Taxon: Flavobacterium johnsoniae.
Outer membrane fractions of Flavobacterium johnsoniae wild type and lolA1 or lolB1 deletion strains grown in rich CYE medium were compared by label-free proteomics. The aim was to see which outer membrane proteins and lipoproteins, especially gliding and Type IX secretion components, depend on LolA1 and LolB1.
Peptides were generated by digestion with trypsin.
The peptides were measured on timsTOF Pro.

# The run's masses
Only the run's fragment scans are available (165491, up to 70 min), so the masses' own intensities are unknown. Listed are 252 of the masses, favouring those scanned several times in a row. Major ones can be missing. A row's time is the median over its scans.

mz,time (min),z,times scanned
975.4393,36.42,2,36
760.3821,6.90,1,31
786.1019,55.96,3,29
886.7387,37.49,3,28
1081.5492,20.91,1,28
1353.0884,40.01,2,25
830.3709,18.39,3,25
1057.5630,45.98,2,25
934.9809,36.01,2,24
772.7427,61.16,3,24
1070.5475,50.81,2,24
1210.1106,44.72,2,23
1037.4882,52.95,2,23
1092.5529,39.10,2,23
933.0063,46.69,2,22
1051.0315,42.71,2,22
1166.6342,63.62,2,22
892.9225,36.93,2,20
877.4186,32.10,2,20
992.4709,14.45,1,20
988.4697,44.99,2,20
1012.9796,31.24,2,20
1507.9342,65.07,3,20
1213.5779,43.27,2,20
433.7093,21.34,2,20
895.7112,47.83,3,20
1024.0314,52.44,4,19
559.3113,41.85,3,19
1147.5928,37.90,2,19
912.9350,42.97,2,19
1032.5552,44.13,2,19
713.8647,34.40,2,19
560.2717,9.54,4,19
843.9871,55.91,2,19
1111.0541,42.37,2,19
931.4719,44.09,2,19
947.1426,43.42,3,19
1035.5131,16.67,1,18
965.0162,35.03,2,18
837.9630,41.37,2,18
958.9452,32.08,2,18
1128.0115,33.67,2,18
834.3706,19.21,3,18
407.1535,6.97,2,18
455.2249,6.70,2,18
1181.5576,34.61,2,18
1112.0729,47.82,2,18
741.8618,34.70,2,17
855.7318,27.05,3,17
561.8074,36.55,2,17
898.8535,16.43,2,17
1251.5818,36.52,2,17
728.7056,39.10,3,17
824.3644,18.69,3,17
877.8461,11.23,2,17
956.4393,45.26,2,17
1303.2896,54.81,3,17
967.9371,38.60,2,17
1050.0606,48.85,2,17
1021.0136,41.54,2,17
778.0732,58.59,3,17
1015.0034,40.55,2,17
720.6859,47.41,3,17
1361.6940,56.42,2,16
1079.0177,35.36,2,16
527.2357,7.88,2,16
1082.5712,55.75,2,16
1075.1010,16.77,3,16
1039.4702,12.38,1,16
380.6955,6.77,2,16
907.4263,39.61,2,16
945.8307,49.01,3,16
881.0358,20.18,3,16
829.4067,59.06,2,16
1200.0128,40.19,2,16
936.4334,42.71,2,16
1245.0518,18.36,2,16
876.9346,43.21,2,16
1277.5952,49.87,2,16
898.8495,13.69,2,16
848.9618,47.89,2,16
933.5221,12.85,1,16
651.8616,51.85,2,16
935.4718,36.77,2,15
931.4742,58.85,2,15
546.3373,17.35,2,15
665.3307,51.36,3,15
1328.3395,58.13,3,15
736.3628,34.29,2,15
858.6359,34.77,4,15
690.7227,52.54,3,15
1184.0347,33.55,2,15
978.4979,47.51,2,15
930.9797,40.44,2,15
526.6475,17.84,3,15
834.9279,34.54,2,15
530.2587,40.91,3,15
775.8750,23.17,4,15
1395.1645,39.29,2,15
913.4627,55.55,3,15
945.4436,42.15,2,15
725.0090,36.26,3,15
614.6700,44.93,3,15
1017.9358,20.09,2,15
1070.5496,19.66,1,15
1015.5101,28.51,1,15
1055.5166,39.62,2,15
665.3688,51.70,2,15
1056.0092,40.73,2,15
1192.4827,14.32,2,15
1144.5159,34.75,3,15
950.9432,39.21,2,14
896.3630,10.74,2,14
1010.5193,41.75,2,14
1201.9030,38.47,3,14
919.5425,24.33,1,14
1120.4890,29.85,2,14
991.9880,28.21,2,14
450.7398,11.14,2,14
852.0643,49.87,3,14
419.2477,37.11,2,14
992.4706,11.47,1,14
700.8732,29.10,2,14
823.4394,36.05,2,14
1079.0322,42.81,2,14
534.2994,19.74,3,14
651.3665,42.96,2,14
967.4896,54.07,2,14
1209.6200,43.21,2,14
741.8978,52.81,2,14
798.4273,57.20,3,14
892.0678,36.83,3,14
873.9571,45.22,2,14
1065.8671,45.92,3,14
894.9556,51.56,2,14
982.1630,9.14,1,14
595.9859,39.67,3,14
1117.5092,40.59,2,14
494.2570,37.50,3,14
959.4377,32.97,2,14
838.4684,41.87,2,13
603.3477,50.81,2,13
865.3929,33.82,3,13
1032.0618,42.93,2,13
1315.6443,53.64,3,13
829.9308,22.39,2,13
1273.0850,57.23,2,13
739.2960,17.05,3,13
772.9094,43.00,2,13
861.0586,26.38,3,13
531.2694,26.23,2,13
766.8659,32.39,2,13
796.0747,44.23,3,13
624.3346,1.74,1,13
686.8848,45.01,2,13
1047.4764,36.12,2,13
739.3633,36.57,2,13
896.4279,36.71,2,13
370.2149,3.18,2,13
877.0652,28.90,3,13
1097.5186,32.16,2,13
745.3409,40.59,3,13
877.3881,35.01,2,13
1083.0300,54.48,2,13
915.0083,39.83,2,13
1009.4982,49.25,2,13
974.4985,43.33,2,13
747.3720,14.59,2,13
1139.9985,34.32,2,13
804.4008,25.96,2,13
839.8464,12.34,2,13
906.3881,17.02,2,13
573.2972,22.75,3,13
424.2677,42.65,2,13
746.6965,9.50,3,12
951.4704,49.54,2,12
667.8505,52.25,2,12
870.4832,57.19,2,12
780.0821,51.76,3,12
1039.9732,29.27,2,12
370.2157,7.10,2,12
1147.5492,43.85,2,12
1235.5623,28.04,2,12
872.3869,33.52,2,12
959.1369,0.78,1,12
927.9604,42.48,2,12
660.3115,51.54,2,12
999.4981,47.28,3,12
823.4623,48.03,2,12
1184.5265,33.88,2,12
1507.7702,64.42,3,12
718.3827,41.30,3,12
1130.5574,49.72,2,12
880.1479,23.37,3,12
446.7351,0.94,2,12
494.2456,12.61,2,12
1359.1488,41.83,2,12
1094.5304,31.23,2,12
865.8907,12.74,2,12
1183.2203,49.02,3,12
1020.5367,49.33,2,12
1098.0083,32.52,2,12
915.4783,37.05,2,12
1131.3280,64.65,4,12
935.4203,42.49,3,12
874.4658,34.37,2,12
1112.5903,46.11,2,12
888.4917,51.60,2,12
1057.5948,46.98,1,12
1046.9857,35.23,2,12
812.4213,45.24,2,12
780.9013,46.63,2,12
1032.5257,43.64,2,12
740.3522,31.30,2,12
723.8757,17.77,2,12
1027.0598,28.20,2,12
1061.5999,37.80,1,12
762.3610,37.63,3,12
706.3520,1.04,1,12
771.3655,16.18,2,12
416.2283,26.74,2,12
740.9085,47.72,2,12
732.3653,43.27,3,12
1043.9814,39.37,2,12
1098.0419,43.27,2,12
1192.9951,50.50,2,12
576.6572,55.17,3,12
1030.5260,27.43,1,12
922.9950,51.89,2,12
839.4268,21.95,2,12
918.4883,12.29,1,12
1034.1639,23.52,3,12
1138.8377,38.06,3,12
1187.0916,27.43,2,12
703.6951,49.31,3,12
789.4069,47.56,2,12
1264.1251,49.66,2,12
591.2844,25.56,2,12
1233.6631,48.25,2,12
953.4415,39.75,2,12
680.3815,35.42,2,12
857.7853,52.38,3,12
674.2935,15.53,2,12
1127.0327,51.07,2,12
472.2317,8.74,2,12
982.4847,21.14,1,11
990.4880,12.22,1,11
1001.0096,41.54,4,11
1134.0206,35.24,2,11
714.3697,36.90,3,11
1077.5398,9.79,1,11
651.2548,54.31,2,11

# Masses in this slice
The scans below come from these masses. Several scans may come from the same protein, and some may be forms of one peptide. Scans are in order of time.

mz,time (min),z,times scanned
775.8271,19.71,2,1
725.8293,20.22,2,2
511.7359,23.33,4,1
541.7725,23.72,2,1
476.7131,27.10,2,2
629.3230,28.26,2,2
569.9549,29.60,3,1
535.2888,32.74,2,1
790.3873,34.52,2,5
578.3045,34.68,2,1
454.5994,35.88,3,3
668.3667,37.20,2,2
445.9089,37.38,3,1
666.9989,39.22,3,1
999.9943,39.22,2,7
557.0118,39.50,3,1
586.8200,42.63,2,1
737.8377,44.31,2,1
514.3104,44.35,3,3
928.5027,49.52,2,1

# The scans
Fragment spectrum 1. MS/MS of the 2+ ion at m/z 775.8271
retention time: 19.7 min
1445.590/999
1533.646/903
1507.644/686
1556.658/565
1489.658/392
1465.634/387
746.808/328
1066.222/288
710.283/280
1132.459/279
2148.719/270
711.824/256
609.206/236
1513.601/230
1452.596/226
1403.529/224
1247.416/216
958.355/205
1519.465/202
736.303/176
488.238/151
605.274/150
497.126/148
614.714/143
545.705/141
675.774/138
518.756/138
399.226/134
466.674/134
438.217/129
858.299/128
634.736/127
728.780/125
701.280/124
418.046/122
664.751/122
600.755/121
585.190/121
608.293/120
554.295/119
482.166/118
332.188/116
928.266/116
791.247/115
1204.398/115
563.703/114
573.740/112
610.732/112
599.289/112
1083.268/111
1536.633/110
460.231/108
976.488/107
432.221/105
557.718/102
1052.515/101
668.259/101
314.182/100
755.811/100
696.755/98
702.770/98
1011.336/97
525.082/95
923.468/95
Peak labels: no ion series assigned
Hits: unassigned

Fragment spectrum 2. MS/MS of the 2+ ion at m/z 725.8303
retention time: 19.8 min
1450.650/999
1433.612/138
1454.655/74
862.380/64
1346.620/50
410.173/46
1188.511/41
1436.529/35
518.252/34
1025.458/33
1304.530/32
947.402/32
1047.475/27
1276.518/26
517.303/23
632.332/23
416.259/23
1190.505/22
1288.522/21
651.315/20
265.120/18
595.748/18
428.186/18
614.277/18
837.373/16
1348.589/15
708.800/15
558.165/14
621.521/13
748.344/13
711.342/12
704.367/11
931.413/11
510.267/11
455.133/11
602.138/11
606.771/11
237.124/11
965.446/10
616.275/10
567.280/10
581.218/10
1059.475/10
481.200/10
Peak labels:
| m/z | ion |
|---|---|
| 651.32 | y5 |
| 837.37 | y6 |
| 947.40 | b7 |
| 1190.51 | b9 |
| 595.75 | b9 2+ |
| 1304.53 | b10 |
Hits:
#1 NNNRDWFQDNK | 0.90

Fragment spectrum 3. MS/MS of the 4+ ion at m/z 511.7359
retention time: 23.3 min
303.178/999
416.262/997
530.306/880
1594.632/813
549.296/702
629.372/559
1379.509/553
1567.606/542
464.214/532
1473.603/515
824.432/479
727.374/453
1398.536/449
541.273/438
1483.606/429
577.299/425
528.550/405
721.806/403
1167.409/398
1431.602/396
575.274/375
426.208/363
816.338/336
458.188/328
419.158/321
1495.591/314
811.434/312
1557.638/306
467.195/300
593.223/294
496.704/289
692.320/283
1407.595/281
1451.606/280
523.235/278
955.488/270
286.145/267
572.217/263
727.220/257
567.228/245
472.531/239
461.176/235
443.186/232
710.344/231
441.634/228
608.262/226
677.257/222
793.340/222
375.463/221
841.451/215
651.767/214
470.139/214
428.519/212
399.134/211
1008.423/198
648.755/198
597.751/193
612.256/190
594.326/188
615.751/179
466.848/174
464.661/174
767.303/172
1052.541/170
Peak labels: no ion series assigned
Hits: not identified

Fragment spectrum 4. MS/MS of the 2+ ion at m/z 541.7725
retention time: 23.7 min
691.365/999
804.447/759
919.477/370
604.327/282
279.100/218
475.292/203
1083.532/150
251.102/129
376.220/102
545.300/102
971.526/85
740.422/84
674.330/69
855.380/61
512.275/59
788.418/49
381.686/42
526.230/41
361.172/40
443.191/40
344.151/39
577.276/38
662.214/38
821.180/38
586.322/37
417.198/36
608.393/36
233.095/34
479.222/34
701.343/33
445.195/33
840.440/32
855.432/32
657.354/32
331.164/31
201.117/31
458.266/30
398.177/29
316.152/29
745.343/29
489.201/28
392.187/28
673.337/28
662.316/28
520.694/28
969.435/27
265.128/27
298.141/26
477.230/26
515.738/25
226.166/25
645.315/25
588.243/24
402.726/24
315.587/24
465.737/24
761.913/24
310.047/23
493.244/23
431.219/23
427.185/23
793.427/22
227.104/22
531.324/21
Peak labels:
| m/z | ion |
|---|---|
| 376.22 | y3 |
| 475.29 | y4 |
| 604.33 | y5 |
| 691.37 | y6 |
| 804.45 | y7 |
| 402.73 | y7 2+ |
| 919.48 | y8 |
| 279.10 | b2 |
| 392.19 | b3 |
| 479.22 | b4 |
| 458.27 | y4-NH3 |
| 586.32 | y5-H2O |
| 674.33 | y6-NH3 |
| 251.10 | a2 |
| 298.14 | DIS-H2O internal |
| 316.15 | DIS internal |
| 417.20 | SEVT internal |
| 445.20 | DISE internal |
Hits:
#1 YDISEVTQK | 0.99

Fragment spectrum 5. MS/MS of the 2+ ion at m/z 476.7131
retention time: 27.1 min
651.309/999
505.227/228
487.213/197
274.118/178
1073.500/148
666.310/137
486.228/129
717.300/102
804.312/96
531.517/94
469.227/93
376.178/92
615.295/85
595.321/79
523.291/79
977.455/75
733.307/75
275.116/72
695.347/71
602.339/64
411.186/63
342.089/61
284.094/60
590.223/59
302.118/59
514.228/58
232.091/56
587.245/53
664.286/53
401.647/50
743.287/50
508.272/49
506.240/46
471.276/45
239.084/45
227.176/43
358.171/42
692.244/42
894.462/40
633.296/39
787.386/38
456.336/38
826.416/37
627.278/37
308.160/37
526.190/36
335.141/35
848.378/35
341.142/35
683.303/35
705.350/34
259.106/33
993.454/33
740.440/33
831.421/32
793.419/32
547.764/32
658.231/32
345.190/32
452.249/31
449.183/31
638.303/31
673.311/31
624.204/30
Peak labels:
| m/z | ion |
|---|---|
| 376.18 | y3 |
| 651.31 | y5 |
| 302.12 | b2 |
| 449.18 | b3 |
| 358.17 | y3-H2O |
| 486.23 | y4-H2O |
| 487.21 | y4-NH3 |
| 633.30 | y5-H2O |
| 274.12 | a2 |
Hits:
#1 DWFQDNK | 0.80

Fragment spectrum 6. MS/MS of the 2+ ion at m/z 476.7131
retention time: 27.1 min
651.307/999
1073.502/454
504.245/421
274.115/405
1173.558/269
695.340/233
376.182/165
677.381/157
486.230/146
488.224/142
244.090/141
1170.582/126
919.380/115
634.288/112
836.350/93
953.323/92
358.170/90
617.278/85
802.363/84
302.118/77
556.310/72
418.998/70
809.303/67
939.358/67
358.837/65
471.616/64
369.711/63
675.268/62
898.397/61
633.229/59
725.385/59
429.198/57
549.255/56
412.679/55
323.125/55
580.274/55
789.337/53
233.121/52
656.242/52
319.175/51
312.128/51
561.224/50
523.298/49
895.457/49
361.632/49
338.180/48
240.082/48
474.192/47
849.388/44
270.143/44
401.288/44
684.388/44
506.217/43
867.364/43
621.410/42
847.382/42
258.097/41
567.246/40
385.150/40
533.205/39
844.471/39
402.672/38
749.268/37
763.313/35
Peak labels:
| m/z | ion |
|---|---|
| 376.18 | y3 |
| 504.25 | y4 |
| 651.31 | y5 |
| 302.12 | b2 |
| 358.17 | y3-H2O |
| 486.23 | y4-H2O |
| 634.29 | y5-NH3 |
| 274.12 | a2 |
Hits:
#1 DWFQDNK | 0.90

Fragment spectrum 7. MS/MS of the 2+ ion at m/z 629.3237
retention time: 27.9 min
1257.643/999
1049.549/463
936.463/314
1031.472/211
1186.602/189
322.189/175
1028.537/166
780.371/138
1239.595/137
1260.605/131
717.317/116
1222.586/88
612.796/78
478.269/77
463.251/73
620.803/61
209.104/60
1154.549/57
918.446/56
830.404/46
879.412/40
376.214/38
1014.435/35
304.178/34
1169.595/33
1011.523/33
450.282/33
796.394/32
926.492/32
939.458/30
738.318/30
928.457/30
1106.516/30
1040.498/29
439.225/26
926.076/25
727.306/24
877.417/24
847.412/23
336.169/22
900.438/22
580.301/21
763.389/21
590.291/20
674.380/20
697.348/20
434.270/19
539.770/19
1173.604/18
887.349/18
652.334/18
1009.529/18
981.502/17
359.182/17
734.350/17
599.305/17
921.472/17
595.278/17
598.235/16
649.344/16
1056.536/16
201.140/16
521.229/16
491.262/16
Peak labels:
| m/z | ion |
|---|---|
| 376.21 | y4 |
| 463.25 | y5 |
| 780.37 | y7 |
| 936.46 | y9 |
| 1049.55 | y10 |
| 1186.60 | y11 |
| 209.10 | b2 |
| 322.19 | b3 |
| 478.27 | b5 |
| 1040.50 | b10 |
| 918.45 | y9-H2O |
| 1169.60 | y11-NH3 |
| 304.18 | b3-H2O |
| 450.28 | a5 |
| 620.80 | precursor-NH3 2+ |
| 1257.64 | precursor |
Hits:
#1 AHLGVWMSTGAK | 0.99

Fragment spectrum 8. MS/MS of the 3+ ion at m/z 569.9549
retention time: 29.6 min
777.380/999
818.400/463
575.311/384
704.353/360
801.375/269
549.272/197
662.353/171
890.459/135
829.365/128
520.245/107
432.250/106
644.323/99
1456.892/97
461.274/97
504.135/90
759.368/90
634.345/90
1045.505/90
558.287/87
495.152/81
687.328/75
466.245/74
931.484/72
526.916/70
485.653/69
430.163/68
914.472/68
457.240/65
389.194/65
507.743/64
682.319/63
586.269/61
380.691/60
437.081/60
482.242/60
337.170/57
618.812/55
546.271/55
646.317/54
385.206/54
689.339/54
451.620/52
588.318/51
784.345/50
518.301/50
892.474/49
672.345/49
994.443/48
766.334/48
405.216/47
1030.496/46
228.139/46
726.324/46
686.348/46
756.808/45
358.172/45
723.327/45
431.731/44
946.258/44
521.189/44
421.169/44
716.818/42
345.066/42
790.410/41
Peak labels:
| m/z | ion |
|---|---|
| 461.27 | y4 |
| 575.31 | y5 |
| 704.35 | y6 |
| 818.40 | y7 |
| 931.48 | y8 |
| 466.25 | y8 2+ |
| 405.22 | b3 |
| 549.27 | b5 |
| 662.35 | b6 |
| 777.38 | b7 |
| 389.19 | b7 2+ |
| 890.46 | b8 |
| 558.29 | y5-NH3 |
| 686.35 | y6-H2O |
| 687.33 | y6-NH3 |
| 801.38 | y7-NH3 |
| 914.47 | y8-NH3 |
| 457.24 | y8-H2O 2+ |
| 759.37 | b7-H2O |
| 421.17 | EFGS internal |
Hits:
#1 KEFGSLDINENNSLK | 0.99

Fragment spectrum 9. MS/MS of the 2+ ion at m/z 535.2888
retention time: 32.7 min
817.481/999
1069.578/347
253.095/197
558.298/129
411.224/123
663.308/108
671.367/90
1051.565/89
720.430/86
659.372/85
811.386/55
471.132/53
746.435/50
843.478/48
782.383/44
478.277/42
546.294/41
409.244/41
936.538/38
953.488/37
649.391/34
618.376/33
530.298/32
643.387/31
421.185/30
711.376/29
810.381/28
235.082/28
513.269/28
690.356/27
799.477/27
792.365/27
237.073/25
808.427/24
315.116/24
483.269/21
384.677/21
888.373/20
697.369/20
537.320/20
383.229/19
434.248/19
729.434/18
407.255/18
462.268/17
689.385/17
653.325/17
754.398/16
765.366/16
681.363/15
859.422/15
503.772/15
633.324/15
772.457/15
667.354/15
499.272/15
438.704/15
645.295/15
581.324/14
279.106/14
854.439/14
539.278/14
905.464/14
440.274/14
Peak labels:
| m/z | ion |
|---|---|
| 649.39 | y5 |
| 720.43 | y6 |
| 817.48 | y7 |
| 409.24 | y7 2+ |
| 253.10 | b2 |
| 421.19 | b4 |
| 663.31 | b6 |
| 810.38 | b7 |
| 799.48 | y7-H2O |
| 936.54 | y8-H2O |
| 235.08 | b2-H2O |
| 645.30 | b6-H2O |
| 792.37 | b7-H2O |
| 905.46 | b8-H2O |
| 782.38 | a7 |
| 411.22 | PAIE internal |
Hits:
#1 DHPAIEFLK | 0.99

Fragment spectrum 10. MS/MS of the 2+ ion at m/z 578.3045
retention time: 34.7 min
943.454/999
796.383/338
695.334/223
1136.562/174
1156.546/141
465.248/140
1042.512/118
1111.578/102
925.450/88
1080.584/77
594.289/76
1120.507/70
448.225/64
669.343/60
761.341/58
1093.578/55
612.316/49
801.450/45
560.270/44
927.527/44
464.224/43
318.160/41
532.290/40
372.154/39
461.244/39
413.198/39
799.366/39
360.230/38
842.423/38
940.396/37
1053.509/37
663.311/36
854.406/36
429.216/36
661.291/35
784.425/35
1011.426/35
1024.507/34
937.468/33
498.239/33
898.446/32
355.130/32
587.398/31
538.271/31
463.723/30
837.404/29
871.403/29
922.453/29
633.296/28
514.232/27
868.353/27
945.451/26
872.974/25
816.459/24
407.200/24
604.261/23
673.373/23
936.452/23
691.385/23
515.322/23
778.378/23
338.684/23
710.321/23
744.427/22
Peak labels:
| m/z | ion |
|---|---|
| 465.25 | y4 |
| 594.29 | y5 |
| 695.33 | y6 |
| 796.38 | y7 |
| 943.45 | y8 |
| 1042.51 | y9 |
| 360.23 | b3 |
| 448.23 | y4-NH3 |
| 778.38 | y7-H2O |
| 925.45 | y8-H2O |
| 463.72 | y8-NH3 2+ |
| 1024.51 | y9-H2O |
Hits:
#1 IVFTTEFGNK | 0.99

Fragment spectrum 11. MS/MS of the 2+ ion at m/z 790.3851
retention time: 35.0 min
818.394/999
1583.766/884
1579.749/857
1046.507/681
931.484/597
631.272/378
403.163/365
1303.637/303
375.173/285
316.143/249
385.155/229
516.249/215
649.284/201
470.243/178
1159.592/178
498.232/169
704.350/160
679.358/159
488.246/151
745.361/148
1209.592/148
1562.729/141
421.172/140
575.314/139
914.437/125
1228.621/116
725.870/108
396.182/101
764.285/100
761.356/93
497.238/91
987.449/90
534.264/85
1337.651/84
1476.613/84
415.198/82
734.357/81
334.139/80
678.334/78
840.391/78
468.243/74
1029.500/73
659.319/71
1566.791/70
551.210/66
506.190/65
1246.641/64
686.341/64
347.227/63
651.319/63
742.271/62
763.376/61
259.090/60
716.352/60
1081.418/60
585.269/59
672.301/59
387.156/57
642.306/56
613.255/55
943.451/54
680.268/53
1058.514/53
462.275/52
Compared with scan 8, the neutral mass is about 128.09 Da lighter. The peaks in common include scan 8's y5, y6, y7 and y8. Moved by the same mass: that scan's b6 to 534.26 (b5 here), b7 to 649.28 (b6 here).
Peak labels:
| m/z | ion |
|---|---|
| 347.23 | y3 |
| 575.31 | y5 |
| 704.35 | y6 |
| 818.39 | y7 |
| 931.48 | y8 |
| 1046.51 | y9 |
| 1159.59 | y10 |
| 1246.64 | y11 |
| 1303.64 | y12 |
| 725.87 | y13 2+ |
| 334.14 | b3 |
| 421.17 | b4 |
| 534.26 | b5 |
| 649.28 | b6 |
| 686.34 | y6-H2O |
| 1029.50 | y9-NH3 |
| 1228.62 | y11-H2O |
| 403.16 | b4-H2O |
| 516.25 | b5-H2O |
| 631.27 | b6-H2O |
| 987.45 | b9-H2O |
| 1579.75 | precursor |
Hits:
#1 EFGSLDINENNSLK | 0.99

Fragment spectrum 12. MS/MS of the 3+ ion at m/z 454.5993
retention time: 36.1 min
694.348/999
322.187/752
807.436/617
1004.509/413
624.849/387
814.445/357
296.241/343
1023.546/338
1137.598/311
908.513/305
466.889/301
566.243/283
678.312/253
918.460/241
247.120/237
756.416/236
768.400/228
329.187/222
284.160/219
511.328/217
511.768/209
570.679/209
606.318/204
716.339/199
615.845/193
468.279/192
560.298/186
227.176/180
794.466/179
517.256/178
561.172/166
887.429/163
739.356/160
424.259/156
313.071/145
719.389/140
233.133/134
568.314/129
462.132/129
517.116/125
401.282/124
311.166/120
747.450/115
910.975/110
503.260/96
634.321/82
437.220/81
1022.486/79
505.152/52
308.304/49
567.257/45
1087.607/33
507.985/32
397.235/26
Peak labels:
| m/z | ion |
|---|---|
| 322.19 | y2 |
| 437.22 | y3 |
| 694.35 | y5 |
| 807.44 | y6 |
| 511.77 | y8 2+ |
| 568.31 | y9 2+ |
| 624.85 | y10 2+ |
| 227.18 | b2 |
| 1004.51 | y8-H2O |
| 503.26 | y8-NH3 2+ |
| 615.85 | y10-H2O 2+ |
Hits:
#1 ILINTLKEDFR | 0.99

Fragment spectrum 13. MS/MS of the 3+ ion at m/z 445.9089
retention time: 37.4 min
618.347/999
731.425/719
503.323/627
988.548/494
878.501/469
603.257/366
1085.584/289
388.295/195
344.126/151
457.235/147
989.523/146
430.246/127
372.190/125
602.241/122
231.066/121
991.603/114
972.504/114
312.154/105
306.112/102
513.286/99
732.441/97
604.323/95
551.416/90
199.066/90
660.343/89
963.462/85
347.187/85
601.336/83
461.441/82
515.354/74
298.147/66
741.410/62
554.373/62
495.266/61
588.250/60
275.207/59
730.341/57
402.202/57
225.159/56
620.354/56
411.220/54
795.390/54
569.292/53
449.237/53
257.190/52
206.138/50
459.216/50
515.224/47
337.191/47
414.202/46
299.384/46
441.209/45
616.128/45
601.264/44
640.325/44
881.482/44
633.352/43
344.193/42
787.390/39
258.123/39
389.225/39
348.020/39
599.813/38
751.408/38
Peak labels:
| m/z | ion |
|---|---|
| 275.21 | y2 |
| 388.30 | y3 |
| 503.32 | y4 |
| 618.35 | y5 |
| 731.43 | y6 |
| 878.50 | y7 |
| 988.55 | y8-H2O |
| 989.52 | y8-NH3 |
| 495.27 | y8-NH3 2+ |
| 312.15 | b3-H2O |
Hits:
#1 ESLQFLDDLKK | 0.99

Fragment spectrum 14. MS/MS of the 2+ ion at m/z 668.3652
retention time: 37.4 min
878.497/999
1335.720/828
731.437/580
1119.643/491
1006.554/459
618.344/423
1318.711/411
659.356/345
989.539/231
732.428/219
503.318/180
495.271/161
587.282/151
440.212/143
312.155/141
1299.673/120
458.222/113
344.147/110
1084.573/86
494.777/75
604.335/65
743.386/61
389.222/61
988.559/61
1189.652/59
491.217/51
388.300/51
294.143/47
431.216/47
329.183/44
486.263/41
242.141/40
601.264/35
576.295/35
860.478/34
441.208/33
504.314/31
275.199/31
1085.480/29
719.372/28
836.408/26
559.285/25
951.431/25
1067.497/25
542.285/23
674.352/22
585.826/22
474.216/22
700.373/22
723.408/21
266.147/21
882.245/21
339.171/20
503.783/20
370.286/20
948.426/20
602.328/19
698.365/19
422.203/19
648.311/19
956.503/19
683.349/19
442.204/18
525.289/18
The same neutral mass as scan 13, at another charge and at about the same time. Recurring here: that scan's y4, y5, y6 and y7.
Peak labels:
| m/z | ion |
|---|---|
| 503.32 | y4 |
| 618.34 | y5 |
| 731.44 | y6 |
| 878.50 | y7 |
| 1006.55 | y8 |
| 503.78 | y8 2+ |
| 1119.64 | y9 |
| 458.22 | b4 |
| 948.43 | b8 |
| 860.48 | y7-H2O |
| 988.56 | y8-H2O |
| 989.54 | y8-NH3 |
| 494.78 | y8-H2O 2+ |
| 495.27 | y8-NH3 2+ |
| 1189.65 | y10-NH3 |
| 312.16 | b3-H2O |
| 440.21 | b4-H2O |
| 587.28 | b5-H2O |
| 700.37 | b6-H2O |
| 659.36 | precursor-H2O 2+ |
| 1335.72 | precursor |
| 329.18 | SLQ internal |
| 344.15 | LDD internal |
Hits:
#1 ESLQFLDDLKK | 0.99

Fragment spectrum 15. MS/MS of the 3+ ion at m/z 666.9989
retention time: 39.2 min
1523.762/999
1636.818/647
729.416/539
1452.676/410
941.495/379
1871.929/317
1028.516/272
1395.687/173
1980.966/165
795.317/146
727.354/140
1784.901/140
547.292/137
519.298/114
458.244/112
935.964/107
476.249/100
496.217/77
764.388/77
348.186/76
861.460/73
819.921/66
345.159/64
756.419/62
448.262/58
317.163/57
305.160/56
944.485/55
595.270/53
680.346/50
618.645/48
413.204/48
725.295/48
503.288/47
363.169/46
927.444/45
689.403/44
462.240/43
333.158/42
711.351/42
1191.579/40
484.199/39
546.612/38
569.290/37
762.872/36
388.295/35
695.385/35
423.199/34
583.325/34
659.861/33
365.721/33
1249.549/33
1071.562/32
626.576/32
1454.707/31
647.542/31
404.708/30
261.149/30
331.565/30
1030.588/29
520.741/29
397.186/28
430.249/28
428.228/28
Peak labels:
| m/z | ion |
|---|---|
| 388.30 | y3 |
| 729.42 | y6 |
| 941.50 | y8 |
| 1028.52 | y9 |
| 1191.58 | y10 |
| 1395.69 | y12 |
| 1452.68 | y13 |
| 1523.76 | y14 |
| 1636.82 | y15 |
| 935.96 | y17 2+ |
| 363.17 | b4 |
| 476.25 | b5 |
| 547.29 | b6 |
| 462.24 | y8-H2O 2+ |
| 927.44 | y17-NH3 2+ |
| 345.16 | b4-H2O |
| 458.24 | b5-H2O |
| 333.16 | AGGF internal |
Hits:
#1 GASFIAGGFYSPDPEDLKK | 0.99

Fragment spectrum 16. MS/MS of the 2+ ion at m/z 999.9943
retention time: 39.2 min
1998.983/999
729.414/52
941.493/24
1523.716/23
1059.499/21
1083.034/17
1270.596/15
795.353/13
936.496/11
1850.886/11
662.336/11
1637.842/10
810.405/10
Peak labels:
| m/z | ion |
|---|---|
| 729.41 | y6 |
| 941.49 | y8 |
| 1523.72 | y14 |
| 1270.60 | b13 |
| 810.41 | y15-NH3 2+ |
| 1998.98 | precursor |
Hits:
#1 GASFIAGGFYSPDPEDLKK | 0.60

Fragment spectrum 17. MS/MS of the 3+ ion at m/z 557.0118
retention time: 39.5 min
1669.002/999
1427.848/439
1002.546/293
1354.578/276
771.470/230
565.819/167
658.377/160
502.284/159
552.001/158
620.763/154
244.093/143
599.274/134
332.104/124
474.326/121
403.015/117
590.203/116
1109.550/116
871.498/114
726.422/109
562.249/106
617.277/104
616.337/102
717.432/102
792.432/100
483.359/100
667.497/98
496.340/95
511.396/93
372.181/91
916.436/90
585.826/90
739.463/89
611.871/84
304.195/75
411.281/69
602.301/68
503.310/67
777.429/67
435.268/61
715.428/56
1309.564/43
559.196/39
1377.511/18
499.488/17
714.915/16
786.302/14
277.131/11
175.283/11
Peak labels:
| m/z | ion |
|---|---|
| 1002.55 | y8 |
| 565.82 | y9 2+ |
| 1427.85 | y12 |
| 667.50 | b6 |
| 496.34 | b9 2+ |
Hits:
#1 KLIALKPLNEFINR | 0.90

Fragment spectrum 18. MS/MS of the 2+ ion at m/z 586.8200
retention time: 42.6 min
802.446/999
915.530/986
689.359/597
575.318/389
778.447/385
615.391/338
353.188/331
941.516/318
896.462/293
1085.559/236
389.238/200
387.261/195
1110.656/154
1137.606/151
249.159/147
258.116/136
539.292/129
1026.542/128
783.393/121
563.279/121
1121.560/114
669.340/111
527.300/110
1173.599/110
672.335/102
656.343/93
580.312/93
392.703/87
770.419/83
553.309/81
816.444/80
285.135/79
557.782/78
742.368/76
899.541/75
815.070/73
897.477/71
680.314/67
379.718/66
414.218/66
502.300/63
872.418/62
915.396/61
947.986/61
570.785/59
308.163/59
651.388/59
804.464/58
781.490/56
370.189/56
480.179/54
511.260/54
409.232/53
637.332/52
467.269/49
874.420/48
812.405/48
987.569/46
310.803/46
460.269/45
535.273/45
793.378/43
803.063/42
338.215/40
Peak labels:
| m/z | ion |
|---|---|
| 389.24 | y3 |
| 575.32 | y4 |
| 689.36 | y5 |
| 802.45 | y6 |
| 915.53 | y7 |
| 897.48 | b7 |
| 672.34 | y5-NH3 |
| 353.19 | b3-H2O |
| 580.31 | b5-H2O |
| 527.30 | LLNW internal |
Hits:
#1 EQLLNWIEK | 0.99

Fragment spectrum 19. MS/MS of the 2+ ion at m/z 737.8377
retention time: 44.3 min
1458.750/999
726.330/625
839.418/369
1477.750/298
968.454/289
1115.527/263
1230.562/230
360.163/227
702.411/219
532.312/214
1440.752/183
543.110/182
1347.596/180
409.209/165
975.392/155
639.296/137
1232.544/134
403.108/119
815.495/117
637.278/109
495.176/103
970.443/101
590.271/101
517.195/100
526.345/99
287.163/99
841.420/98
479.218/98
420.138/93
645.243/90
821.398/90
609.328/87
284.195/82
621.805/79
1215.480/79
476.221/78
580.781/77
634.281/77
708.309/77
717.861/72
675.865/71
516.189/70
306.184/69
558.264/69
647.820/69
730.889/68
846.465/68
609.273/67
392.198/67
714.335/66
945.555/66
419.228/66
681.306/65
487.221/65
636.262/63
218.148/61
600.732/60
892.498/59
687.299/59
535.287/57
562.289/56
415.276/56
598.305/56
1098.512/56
Peak labels:
| m/z | ion |
|---|---|
| 409.21 | y3 |
| 639.30 | y5 |
| 726.33 | y6 |
| 839.42 | y7 |
| 968.45 | y8 |
| 1115.53 | y9 |
| 558.26 | y9 2+ |
| 1230.56 | y10 |
| 681.31 | y11 2+ |
| 360.16 | b3 |
| 636.26 | b5 |
| 708.31 | y6-H2O |
| 821.40 | y7-H2O |
| 476.22 | y8-NH3 2+ |
| 1098.51 | y9-NH3 |
Hits:
#1 LMDFEISETDFK | 0.99

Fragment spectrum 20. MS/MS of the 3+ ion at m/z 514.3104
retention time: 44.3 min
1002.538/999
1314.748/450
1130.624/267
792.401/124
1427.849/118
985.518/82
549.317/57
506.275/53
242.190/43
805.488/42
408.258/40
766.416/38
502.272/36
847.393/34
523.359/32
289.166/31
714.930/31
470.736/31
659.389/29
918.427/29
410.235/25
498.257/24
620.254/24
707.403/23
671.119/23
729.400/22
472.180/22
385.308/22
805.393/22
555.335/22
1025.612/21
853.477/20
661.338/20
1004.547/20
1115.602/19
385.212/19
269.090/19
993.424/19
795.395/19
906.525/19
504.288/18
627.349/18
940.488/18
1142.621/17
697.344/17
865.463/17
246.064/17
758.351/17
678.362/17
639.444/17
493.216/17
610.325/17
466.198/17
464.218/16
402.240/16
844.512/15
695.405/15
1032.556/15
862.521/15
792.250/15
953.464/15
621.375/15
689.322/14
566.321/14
Peak labels:
| m/z | ion |
|---|---|
| 289.17 | y2 |
| 402.24 | y3 |
| 549.32 | y4 |
| 678.36 | y5 |
| 792.40 | y6 |
| 1002.54 | y8 |
| 1130.62 | y9 |
| 1314.75 | y11 |
| 1427.85 | y12 |
| 385.21 | y3-NH3 |
| 661.34 | y5-NH3 |
| 985.52 | y8-NH3 |
Hits:
#1 LIALKPLNEFINR | 0.99

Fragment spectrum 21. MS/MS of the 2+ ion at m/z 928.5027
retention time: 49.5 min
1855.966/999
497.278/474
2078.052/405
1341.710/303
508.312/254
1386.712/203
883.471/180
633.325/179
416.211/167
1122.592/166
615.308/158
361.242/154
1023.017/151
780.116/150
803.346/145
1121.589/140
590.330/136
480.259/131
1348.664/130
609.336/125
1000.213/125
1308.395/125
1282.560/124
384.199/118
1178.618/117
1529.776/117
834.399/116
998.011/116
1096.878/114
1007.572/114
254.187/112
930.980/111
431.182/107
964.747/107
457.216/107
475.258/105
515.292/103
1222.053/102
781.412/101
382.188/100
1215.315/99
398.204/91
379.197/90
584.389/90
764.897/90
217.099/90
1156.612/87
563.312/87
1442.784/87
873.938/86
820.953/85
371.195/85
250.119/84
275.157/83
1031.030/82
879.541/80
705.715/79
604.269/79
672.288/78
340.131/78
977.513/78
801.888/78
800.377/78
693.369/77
Peak labels:
| m/z | ion |
|---|---|
| 361.24 | y3 |
| 508.31 | y4 |
| 1007.57 | y9 |
| 1178.62 | y11 |
| 1341.71 | y12 |
| 820.95 | y15 2+ |
| 416.21 | b4 |
| 1348.66 | b13 |
| 398.20 | b4-H2O |
| 497.28 | b5-H2O |
| 1855.97 | precursor |
Hits:
#1 TNISVYGNELSGIFITK | 0.90

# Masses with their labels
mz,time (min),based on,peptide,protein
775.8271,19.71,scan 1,unassigned,-
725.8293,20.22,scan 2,NNNRDWFQDNK,TIGR02453 family protein (A5FNG1)
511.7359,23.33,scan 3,unassigned,-
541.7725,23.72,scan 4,YDISEVTQK,TIGR02453 family protein (A5FNG1)
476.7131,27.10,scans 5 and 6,DWFQDNK,TIGR02453 family protein (A5FNG1)
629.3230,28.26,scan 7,AHLGVWMSTGAK,TIGR02453 family protein (A5FNG1)
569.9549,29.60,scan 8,KEFGSLDINENNSLK,TIGR02453 family protein (A5FNG1)
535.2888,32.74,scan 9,DHPAIEFLK,TIGR02453 family protein (A5FNG1)
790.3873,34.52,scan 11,EFGSLDINENNSLK,TIGR02453 family protein (A5FNG1)
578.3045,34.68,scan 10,IVFTTEFGNK,Hypothetical lipoprotein (A5FL08)
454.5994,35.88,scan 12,ILINTLKEDFR,Hypothetical lipoprotein (A5FL08)
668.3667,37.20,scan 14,ESLQFLDDLKK,TIGR02453 family protein (A5FNG1)
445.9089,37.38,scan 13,ESLQFLDDLKK,TIGR02453 family protein (A5FNG1)
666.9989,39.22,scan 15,GASFIAGGFYSPDPEDLKK,TIGR02453 family protein (A5FNG1)
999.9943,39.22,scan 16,GASFIAGGFYSPDPEDLKK (uncertain),"TIGR02453 family protein (A5FNG1), if the peptide is right"
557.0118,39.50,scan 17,KLIALKPLNEFINR,TIGR02453 family protein (A5FNG1)
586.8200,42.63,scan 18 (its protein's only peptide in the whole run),EQLLNWIEK,Haem-binding domain-containing protein (A5FFD0) (rests on one peptide)
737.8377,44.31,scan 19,LMDFEISETDFK,Hypothetical lipoprotein (A5FL08)
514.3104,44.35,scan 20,LIALKPLNEFINR,TIGR02453 family protein (A5FNG1)
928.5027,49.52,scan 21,TNISVYGNELSGIFITK,Hypothetical lipoprotein (A5FL08)

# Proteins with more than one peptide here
- Scans 2, 4, 6, 7, 8, 9, 11, 13, 14, 15, 17 and 20: 11 peptides of TIGR02453 family protein (Fjoh_0215, A5FNG1). These scans cover residues 5-26, 81-92, 106-124, 147-161, 170-178, 188-196 and 205-218 of its 225 residues. Scans 5 and 16 may belong here too.
- Scans 10, 12, 19 and 21: 4 peptides of Hypothetical lipoprotein (Fjoh_1084, A5FL08). These scans cover residues 55-71, 80-101 and 113-123 of its 211 residues.